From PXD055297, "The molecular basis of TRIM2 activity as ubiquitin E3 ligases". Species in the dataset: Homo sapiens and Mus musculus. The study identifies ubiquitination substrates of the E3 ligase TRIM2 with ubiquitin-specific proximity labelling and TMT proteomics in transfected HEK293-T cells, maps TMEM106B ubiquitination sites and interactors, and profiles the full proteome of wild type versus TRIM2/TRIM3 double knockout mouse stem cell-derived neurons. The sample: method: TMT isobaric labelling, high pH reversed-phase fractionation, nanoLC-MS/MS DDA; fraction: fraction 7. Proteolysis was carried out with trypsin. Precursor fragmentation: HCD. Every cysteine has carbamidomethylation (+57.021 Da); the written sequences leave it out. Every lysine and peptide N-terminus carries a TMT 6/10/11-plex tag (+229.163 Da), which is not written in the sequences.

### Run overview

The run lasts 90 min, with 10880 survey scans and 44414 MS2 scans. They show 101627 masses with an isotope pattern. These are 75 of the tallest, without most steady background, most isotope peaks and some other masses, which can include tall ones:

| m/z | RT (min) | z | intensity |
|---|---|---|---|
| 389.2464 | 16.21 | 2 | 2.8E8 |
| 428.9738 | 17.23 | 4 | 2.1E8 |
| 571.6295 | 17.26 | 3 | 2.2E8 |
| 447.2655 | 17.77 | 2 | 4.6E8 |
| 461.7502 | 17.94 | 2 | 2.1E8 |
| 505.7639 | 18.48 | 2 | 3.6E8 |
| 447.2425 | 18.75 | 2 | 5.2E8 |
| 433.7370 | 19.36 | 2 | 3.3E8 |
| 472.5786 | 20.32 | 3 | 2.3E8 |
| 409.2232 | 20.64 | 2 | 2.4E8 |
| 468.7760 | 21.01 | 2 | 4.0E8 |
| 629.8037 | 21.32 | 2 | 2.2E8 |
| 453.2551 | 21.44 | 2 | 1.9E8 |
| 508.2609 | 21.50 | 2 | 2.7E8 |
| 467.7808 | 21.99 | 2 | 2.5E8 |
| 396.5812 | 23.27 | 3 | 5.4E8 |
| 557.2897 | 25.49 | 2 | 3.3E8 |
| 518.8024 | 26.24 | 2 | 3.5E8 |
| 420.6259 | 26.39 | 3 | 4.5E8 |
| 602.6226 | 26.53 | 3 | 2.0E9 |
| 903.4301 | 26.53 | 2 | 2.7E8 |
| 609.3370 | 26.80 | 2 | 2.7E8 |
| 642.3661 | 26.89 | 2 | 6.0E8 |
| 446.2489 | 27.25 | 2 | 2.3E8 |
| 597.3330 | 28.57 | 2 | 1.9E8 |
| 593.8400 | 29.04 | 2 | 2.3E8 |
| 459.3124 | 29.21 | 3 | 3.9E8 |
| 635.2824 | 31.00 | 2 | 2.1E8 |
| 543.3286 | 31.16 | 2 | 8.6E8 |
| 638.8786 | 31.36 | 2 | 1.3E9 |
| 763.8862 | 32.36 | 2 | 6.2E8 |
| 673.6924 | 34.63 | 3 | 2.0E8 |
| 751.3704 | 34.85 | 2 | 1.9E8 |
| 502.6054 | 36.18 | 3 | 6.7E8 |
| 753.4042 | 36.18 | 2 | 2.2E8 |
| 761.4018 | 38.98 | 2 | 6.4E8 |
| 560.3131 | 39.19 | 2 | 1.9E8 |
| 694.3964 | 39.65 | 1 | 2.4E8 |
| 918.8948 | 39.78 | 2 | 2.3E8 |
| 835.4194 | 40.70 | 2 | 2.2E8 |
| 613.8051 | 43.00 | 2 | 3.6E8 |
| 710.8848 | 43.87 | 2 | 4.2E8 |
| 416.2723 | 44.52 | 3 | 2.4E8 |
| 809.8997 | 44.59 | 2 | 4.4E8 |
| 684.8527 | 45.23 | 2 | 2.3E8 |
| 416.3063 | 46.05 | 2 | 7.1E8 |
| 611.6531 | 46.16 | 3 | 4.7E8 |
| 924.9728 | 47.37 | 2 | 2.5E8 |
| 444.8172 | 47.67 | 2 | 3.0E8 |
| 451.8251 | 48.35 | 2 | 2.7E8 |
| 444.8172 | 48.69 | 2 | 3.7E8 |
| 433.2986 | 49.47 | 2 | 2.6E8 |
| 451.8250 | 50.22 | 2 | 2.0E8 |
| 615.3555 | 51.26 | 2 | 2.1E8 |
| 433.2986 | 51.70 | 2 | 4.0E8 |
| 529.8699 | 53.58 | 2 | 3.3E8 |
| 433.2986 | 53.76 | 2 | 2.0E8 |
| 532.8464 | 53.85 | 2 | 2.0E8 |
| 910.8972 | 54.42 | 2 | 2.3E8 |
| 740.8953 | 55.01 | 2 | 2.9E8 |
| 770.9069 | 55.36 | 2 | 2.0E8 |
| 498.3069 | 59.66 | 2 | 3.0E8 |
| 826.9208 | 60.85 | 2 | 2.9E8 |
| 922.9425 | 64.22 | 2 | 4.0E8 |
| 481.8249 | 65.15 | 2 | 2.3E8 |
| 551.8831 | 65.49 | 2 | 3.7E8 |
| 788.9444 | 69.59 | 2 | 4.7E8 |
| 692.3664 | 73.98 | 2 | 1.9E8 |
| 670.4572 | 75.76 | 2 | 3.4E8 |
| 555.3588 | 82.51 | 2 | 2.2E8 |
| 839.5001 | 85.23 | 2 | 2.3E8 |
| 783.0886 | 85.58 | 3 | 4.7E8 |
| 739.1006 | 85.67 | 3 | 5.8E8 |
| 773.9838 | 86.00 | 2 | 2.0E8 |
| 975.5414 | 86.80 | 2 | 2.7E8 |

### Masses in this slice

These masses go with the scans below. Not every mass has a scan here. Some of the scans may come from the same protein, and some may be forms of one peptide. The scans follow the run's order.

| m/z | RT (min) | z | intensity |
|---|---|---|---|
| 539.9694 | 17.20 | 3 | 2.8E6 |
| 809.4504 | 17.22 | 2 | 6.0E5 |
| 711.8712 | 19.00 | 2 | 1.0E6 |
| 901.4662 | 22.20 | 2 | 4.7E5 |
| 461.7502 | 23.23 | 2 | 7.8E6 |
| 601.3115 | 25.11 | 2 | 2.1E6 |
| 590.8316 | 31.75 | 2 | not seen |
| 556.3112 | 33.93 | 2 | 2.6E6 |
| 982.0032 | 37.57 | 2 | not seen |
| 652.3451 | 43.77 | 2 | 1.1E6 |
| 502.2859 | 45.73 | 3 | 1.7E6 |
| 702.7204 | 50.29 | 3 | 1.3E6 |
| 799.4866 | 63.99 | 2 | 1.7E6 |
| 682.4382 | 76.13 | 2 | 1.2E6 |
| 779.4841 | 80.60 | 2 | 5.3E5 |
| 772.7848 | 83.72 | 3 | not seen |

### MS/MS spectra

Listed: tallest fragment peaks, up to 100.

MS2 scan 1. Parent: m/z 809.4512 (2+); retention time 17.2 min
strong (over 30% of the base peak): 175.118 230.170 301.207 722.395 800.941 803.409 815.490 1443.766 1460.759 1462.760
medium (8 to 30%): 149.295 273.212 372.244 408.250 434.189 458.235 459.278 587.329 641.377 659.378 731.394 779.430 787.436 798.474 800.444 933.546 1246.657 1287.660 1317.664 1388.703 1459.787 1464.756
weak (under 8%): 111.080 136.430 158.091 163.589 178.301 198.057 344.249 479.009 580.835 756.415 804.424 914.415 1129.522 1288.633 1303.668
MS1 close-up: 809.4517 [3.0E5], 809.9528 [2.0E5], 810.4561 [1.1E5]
Match: AASQTDKPADR
Confidence: 99%
Marked peaks: 158.091 y1-NH3, 175.118 y1, 230.170 whole tag, 273.212 a1, 301.207 b1, 344.249 a2, 372.244 b2, 408.250 y5++, 458.235 y4, 459.278 b3, 580.835 b7++, 587.329 b4, 641.377 DKPA internal, 722.395 b10++, 800.444 parent-H2O++, 800.941 parent-NH3++, 803.409 b6, 815.490 y5, 1246.657 y9

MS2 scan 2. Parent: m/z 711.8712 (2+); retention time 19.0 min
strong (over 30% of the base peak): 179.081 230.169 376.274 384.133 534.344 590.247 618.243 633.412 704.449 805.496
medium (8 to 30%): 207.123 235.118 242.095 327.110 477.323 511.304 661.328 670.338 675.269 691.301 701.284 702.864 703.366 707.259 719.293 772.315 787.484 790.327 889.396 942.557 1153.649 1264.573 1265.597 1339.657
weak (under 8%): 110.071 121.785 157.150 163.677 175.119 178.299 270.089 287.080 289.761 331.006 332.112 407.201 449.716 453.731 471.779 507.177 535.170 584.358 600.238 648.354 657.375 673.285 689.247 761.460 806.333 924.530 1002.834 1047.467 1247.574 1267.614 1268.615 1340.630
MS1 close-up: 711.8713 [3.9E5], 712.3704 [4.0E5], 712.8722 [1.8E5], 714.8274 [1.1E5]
Match: not identified

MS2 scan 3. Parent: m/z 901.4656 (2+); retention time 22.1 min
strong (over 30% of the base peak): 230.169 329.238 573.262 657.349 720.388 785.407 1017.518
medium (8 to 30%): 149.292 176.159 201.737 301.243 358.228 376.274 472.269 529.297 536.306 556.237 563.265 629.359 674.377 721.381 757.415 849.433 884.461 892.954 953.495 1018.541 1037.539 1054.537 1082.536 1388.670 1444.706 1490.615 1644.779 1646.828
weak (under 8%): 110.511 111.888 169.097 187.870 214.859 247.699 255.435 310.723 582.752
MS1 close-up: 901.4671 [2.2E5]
Match: GAGGGQQPAEPSCK
Confidence: 99%
Marked peaks: 169.097 PA internal, 230.169 whole tag, 358.228 b2, 376.274 y1, 472.269 b4, 529.297 b5, 536.306 y2, 657.349 b6, 720.388 y4, 757.415 a7, 785.407 b7, 849.433 y5, 892.954 parent-NH3++, 953.495 b9, 1017.518 y7, 1054.537 a10, 1082.536 b10, 1444.706 y12

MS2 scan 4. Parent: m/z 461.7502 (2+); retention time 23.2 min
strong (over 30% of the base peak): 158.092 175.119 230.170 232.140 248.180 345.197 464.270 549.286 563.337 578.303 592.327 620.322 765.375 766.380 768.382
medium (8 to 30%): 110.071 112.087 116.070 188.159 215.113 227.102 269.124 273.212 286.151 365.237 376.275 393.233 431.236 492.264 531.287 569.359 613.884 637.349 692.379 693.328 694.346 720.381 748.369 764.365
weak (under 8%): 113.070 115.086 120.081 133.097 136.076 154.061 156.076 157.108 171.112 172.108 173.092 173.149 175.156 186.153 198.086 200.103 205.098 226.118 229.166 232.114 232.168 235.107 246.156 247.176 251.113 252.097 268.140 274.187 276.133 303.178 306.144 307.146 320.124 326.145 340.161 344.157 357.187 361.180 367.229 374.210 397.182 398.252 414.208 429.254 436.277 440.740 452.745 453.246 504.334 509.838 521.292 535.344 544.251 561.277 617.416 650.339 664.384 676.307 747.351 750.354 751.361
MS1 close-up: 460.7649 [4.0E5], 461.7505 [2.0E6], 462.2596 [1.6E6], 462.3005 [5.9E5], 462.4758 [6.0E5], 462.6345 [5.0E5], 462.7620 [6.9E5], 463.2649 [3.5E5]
Match: DGFAAGR
Confidence: 65%
Alternatives: DFGAAGR - 30%
Marked peaks (top candidate): 112.087 imm(R-NH3), 120.081 imm(F), 157.108 y1-H2O, 158.092 y1-NH3, 175.119 y1, 200.103 AAG internal, 215.113 y2-NH3, 230.170 whole tag, 232.140 y2, 276.133 GFA internal, 286.151 y3-NH3, 303.178 y3, 345.197 b1, 357.187 y4-NH3, 374.210 y4, 452.745 parent-H2O++, 549.286 b3, 561.277 y6-NH3, 578.303 y6, 592.327 a4, 620.322 b4

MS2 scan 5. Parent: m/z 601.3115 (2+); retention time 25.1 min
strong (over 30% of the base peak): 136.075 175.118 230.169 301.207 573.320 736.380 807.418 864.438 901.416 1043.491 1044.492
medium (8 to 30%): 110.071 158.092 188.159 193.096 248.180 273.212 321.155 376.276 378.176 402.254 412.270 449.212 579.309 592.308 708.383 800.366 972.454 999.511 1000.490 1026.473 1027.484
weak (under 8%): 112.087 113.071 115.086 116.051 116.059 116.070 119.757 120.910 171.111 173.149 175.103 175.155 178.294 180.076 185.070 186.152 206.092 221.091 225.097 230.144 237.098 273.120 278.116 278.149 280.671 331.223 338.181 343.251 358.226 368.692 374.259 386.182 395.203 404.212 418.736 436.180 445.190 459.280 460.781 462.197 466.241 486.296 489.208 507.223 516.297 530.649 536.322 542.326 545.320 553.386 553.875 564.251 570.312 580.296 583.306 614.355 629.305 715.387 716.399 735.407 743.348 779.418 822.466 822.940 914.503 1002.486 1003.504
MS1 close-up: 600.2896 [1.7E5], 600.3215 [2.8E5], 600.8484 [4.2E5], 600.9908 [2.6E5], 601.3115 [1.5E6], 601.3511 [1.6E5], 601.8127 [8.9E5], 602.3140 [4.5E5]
Match: ATGGGYAGYR
Confidence: 99%
Marked peaks: 112.087 imm(R-NH3), 136.075 imm(Y), 158.092 y1-NH3, 175.118 y1, 193.096 GY-CO internal, 221.091 GY internal, 230.169 whole tag, 273.120 TGGG internal, 273.212 a1, 301.207 b1, 321.155 y2-NH3, 338.181 y2, 374.259 a2, 378.176 y3-NH3, 395.203 y3, 402.254 b2, 449.212 y4-NH3, 459.280 b3, 466.241 y4, 516.297 b4, 545.320 a5, 573.320 b5, 592.308 parent-H2O++, 629.305 y5, 708.383 a6, 736.380 b6, 743.348 y7, 779.418 a7, 800.366 y8, 807.418 b7, 864.438 b8, 901.416 y9

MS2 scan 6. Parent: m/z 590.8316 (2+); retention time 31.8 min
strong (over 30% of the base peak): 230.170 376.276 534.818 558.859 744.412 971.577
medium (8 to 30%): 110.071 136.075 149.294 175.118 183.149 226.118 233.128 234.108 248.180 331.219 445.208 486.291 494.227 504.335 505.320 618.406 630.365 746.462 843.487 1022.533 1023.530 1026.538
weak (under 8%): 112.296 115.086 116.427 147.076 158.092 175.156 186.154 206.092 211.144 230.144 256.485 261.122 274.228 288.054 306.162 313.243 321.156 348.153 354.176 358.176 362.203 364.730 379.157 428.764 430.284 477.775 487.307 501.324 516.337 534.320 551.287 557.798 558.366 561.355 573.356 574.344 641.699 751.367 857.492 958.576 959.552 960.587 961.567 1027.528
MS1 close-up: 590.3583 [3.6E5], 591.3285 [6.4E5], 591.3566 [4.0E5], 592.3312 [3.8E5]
Match: TVAENVYR
Confidence: 99%
Marked peaks: 136.075 imm(Y), 158.092 y1-NH3, 175.118 y1, 230.170 whole tag, 321.156 y2-NH3, 331.219 b1, 430.284 b2, 501.324 b3, 551.287 y4, 630.365 b4, 744.412 b5, 751.367 y6, 843.487 b6

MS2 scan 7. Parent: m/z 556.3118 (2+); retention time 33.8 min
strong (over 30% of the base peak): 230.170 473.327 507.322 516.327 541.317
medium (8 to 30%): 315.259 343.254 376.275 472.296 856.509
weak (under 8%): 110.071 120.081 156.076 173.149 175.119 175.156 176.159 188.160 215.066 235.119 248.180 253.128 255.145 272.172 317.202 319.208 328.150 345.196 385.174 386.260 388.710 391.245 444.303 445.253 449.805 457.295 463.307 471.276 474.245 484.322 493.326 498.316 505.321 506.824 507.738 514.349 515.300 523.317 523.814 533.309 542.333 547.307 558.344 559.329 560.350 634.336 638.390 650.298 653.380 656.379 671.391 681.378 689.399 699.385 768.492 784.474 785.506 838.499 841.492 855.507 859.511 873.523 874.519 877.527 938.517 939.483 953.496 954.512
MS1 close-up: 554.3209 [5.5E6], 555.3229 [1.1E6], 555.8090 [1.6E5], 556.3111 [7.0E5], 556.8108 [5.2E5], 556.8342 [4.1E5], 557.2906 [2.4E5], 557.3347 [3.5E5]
Match: none found

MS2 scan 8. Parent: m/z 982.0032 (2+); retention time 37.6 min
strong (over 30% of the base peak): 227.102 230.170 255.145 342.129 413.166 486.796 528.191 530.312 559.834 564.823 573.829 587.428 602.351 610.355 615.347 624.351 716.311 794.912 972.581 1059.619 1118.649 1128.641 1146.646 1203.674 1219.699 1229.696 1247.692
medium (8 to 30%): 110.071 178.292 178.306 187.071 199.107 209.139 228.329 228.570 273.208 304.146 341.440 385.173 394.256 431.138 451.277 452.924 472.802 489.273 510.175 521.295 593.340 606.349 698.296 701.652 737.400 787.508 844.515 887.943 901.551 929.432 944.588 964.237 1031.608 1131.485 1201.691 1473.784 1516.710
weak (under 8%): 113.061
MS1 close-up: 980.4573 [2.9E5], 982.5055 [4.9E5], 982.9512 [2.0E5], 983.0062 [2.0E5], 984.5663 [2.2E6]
Match: KAEGGASSTPEDADGI
Confidence: 99%
Marked peaks: 187.071 EG internal, 199.107 TP internal, 227.102 PE internal, 230.170 whole tag, 304.146 y3, 342.129 PED internal, 413.166 PEDA internal, 431.138 EDAD internal, 528.191 PEDAD internal, 564.823 b8-H2O++, 573.829 b8++, 587.428 b1, 615.347 b9-H2O++, 624.351 b9++, 698.296 y7-H2O, 716.311 y7, 737.400 b11++, 787.508 b3, 794.912 b12++, 844.515 b4, 887.943 b14++, 901.551 b5, 944.588 a6, 972.581 b6, 1059.619 b7, 1118.649 a8, 1128.641 b8-H2O, 1146.646 b8, 1219.699 a9, 1229.696 b9-H2O, 1247.692 b9, 1473.784 b11

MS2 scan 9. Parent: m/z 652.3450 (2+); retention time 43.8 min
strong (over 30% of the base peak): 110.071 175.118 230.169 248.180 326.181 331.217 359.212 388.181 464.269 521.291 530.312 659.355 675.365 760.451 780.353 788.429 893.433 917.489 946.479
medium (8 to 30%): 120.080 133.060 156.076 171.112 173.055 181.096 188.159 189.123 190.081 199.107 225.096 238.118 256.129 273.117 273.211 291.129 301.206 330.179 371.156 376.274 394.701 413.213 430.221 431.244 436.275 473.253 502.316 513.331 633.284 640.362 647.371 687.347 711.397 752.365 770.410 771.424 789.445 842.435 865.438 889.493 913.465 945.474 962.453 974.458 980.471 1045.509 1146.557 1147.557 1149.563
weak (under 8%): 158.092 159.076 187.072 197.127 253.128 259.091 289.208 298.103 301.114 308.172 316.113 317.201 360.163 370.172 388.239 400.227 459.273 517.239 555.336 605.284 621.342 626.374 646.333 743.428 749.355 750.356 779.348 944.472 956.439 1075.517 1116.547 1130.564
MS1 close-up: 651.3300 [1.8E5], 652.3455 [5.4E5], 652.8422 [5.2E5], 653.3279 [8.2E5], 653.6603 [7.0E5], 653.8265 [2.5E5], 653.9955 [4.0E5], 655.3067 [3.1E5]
Match: EPVAGSPFDR
Confidence: 90%
Marked peaks: 120.080 imm(F), 158.092 y1-NH3, 175.118 y1, 230.169 whole tag, 273.117 y2-NH3, 331.217 a1, 359.212 b1, 517.239 y4-NH3, 555.336 b3, 626.374 b4, 749.355 y7, 945.474 y9

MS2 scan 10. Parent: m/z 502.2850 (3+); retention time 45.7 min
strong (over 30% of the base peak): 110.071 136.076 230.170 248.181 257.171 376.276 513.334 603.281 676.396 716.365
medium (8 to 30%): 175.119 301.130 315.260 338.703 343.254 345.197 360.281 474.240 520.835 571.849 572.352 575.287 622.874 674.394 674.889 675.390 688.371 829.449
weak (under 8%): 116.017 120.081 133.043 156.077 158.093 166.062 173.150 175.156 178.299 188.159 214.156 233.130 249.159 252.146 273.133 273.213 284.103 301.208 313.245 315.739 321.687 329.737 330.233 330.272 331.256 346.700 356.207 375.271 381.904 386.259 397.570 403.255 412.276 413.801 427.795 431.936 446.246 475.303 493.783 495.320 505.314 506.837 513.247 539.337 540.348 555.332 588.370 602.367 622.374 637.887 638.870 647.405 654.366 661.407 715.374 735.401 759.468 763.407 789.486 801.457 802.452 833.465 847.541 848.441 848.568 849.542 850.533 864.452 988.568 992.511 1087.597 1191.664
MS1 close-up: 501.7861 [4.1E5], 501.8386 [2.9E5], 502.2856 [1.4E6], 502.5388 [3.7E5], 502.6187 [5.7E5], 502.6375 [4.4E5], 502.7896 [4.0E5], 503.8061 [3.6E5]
Match: DEELIYHK
Confidence: 99%
Marked peaks: 110.071 imm(H), 136.076 imm(Y), 230.170 whole tag, 257.171 y2++, 273.133 YH-CO internal, 301.130 YH internal, 338.703 y3++, 345.197 b1, 376.276 y1, 446.246 a2, 474.240 b2, 513.334 y2, 575.287 a3, 603.281 b3, 676.396 y3, 688.371 a4, 716.365 b4, 789.486 y4, 801.457 a5, 829.449 b5, 992.511 b6

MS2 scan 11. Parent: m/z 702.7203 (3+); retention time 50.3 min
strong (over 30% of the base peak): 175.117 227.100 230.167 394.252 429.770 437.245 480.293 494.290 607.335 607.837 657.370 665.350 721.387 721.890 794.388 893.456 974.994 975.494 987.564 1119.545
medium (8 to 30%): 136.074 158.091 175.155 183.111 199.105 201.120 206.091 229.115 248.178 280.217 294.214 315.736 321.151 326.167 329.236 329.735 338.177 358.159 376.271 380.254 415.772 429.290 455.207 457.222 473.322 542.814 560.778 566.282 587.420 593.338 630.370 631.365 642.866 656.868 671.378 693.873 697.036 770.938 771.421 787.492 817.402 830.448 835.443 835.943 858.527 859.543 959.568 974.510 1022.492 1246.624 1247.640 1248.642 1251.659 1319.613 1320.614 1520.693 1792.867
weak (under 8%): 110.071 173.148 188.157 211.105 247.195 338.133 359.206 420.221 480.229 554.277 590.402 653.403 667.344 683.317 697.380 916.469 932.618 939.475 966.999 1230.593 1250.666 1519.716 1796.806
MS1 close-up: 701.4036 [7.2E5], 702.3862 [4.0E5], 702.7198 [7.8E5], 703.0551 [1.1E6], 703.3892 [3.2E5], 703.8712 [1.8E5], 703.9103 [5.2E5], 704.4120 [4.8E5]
Match: KAEAEPEVEVEVYR
Confidence: 99%
Marked peaks: 136.074 imm(Y), 158.091 y1-NH3, 175.117 y1, 230.167 whole tag, 294.214 b1++, 321.151 y2-NH3, 326.167 PEV internal, 329.735 b2++, 338.177 y2, 358.159 EVE internal, 394.252 b3++, 420.221 y3-NH3, 429.770 b4++, 437.245 y3, 455.207 EPEV internal, 457.222 EVEV internal, 494.290 b5++, 542.814 b6++, 554.277 PEVEV internal, 566.282 y4, 587.420 b1, 607.335 b7++, 607.837 b7++ isotope, 656.868 b8++, 665.350 y5, 683.317 PEVEVE internal, 697.036 parent-NH3+++, 721.387 b9++, 721.890 b9++ isotope, 787.492 b3, 794.388 y6, 835.443 b11++, 835.943 b11++ isotope, 858.527 b4, 893.456 y7, 987.564 b5, 1022.492 y8, 1119.545 y9, 1230.593 y10-H2O, 1319.613 y11, 1320.614 y11 isotope, 1519.716 y13

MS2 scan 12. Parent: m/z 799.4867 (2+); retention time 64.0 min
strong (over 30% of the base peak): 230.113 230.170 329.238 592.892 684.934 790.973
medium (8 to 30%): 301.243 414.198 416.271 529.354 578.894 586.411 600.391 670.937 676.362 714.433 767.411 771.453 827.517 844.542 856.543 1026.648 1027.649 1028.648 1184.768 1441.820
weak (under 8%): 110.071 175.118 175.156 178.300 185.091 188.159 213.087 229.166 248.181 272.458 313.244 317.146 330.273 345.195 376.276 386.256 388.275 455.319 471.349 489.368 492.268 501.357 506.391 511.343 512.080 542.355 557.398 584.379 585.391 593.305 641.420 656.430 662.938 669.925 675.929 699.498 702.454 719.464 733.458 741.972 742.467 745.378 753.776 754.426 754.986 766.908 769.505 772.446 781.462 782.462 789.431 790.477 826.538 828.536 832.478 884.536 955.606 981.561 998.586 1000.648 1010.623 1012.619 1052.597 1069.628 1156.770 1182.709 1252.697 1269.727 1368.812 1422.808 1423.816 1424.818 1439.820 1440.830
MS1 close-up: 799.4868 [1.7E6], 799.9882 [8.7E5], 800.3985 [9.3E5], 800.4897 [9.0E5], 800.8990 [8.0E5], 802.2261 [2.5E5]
Match: VSLANLKPSPN
Confidence: 99%
Marked peaks: 185.091 PS internal, 213.087 y2-NH3, 230.113 y2, 230.170 whole tag, 301.243 a1, 317.146 y3, 329.238 b1, 388.275 a2, 414.198 y4, 416.271 b2, 455.319 KP internal, 471.349 LK internal, 501.357 a3, 511.343 b3-H2O, 529.354 b3, 584.379 b7-NH3++, 585.391 NLK internal, 592.892 b7++, 600.391 b4, 641.420 b8++, 656.430 ANLK internal, 675.929 b9-H2O++, 684.934 b9++, 714.433 b5, 733.458 b10++, 754.426 y5-NH3, 771.453 y5, 790.477 parent-H2O++, 790.973 parent-NH3++, 827.517 b6, 884.536 y6, 981.561 y7-NH3, 998.586 y7, 1052.597 y8-NH3, 1069.628 y8, 1182.709 y9, 1184.768 b7, 1252.697 y10-NH3, 1269.727 y10

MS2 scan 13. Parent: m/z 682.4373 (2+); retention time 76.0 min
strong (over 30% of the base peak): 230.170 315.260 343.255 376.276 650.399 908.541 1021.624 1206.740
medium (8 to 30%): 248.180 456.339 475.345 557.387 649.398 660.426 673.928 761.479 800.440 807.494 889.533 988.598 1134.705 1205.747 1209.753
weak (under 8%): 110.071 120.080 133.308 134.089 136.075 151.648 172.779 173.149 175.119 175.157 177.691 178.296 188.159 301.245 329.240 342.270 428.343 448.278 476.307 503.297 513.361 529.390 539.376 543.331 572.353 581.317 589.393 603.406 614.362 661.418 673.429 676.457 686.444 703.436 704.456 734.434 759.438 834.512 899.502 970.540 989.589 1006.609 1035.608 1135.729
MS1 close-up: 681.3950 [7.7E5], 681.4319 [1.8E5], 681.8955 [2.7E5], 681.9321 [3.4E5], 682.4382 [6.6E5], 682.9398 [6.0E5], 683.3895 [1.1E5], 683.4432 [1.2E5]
Match: ILTFGQVK
Confidence: 99%
Marked peaks: 120.080 imm(F), 230.170 whole tag, 315.260 a1, 343.255 b1, 376.276 y1, 428.343 a2, 456.339 b2, 475.345 y2, 529.390 a3, 539.376 b3-H2O, 557.387 b3, 603.406 y3, 660.426 y4, 673.429 parent-H2O++, 673.928 parent-NH3++, 676.457 a4, 686.444 b4-H2O, 704.456 b4, 761.479 b5, 807.494 y5, 889.533 b6, 908.541 y6, 988.598 b7, 1021.624 y7

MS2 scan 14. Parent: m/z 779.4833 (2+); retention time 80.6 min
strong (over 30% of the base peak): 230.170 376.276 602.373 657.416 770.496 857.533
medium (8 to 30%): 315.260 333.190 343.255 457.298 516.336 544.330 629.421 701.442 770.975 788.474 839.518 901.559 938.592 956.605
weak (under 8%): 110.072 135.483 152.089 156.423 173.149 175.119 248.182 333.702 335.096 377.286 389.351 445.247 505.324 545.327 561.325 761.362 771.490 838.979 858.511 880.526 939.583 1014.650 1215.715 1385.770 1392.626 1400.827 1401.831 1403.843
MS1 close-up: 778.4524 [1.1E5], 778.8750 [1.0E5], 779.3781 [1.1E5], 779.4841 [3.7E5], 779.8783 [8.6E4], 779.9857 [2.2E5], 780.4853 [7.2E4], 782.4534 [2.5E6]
Match: LNSLLSVPEK
Confidence: 99%
Marked peaks: 230.170 whole tag, 315.260 a1, 343.255 b1, 376.276 y1, 457.298 b2, 505.324 y2, 516.336 a3, 544.330 b3, 602.373 y3, 629.421 a4, 657.416 b4, 701.442 y4, 770.496 b5, 770.975 parent-NH3++, 788.474 y5, 839.518 b6-H2O, 857.533 b6, 901.559 y6, 938.592 b7-H2O, 939.583 b7-NH3, 956.605 b7, 1014.650 y7, 1215.715 y9

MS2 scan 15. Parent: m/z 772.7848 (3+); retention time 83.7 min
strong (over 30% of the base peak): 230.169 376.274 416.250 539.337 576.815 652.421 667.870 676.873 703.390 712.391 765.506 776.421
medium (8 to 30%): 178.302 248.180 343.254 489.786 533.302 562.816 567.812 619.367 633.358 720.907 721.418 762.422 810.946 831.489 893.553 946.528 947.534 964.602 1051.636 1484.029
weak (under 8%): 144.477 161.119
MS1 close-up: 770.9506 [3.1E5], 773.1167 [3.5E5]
Match: KEDFSSLSAQLLYK
Confidence: 99%
Marked peaks: 230.169 whole tag, 376.274 y1, 416.250 b3++, 489.786 b4++, 533.302 b5++, 539.337 y2, 567.812 b6-H2O++, 576.815 b6++, 633.358 b7++, 652.421 y3, 667.870 b8-H2O++, 676.873 b8++, 703.390 b9-H2O++, 712.391 b9++, 765.506 y4, 776.421 b10++, 831.489 b3, 893.553 y5, 964.602 y6, 1051.636 y7

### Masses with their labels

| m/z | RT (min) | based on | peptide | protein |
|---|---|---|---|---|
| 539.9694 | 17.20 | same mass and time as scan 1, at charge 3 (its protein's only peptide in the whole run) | AASQTDKPADR | Evl (rests on one peptide) |
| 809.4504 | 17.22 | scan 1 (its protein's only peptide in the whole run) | AASQTDKPADR | Evl (rests on one peptide) |
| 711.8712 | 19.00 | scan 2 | unlabelled | - |
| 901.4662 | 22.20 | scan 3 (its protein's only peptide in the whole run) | GAGGGQQPAEPSCK | Adra2a (rests on one peptide) |
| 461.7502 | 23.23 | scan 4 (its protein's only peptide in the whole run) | DGFAAGR (uncertain) | Trim14, if the peptide is right (rests on one peptide) |
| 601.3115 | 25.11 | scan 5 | ATGGGYAGYR | Pisd |
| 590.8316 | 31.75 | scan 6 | TVAENVYR | Sacs |
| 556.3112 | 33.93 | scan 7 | unlabelled | - |
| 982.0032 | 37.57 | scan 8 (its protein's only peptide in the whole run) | KAEGGASSTPEDADGI | Rnf113a2 (rests on one peptide) |
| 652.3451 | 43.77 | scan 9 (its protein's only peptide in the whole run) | EPVAGSPFDR | Hic2 (rests on one peptide) |
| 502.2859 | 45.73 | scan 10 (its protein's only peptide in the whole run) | DEELIYHK | Ece1 (rests on one peptide) |
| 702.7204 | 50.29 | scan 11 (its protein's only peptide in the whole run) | KAEAEPEVEVEVYR | Uncharacterized protein KIAA0930 homolog (Q3UE31) (rests on one peptide) |
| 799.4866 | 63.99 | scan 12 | VSLANLKPSPN | Mrpl15 |
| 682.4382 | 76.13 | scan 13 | ILTFGQVK | Pisd |
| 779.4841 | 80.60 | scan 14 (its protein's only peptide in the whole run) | LNSLLSVPEK | C1galt1c1 (rests on one peptide) |
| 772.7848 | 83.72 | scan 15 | KEDFSSLSAQLLYK | Ankfy1 |

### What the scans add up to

- Scans 5 and 13: 2 peptides of Phosphatidylserine decarboxylase proenzyme, mitochondrial (Pisd, Q8BSF4). These scans cover residues 69-78 and 191-198 of its 406 residues.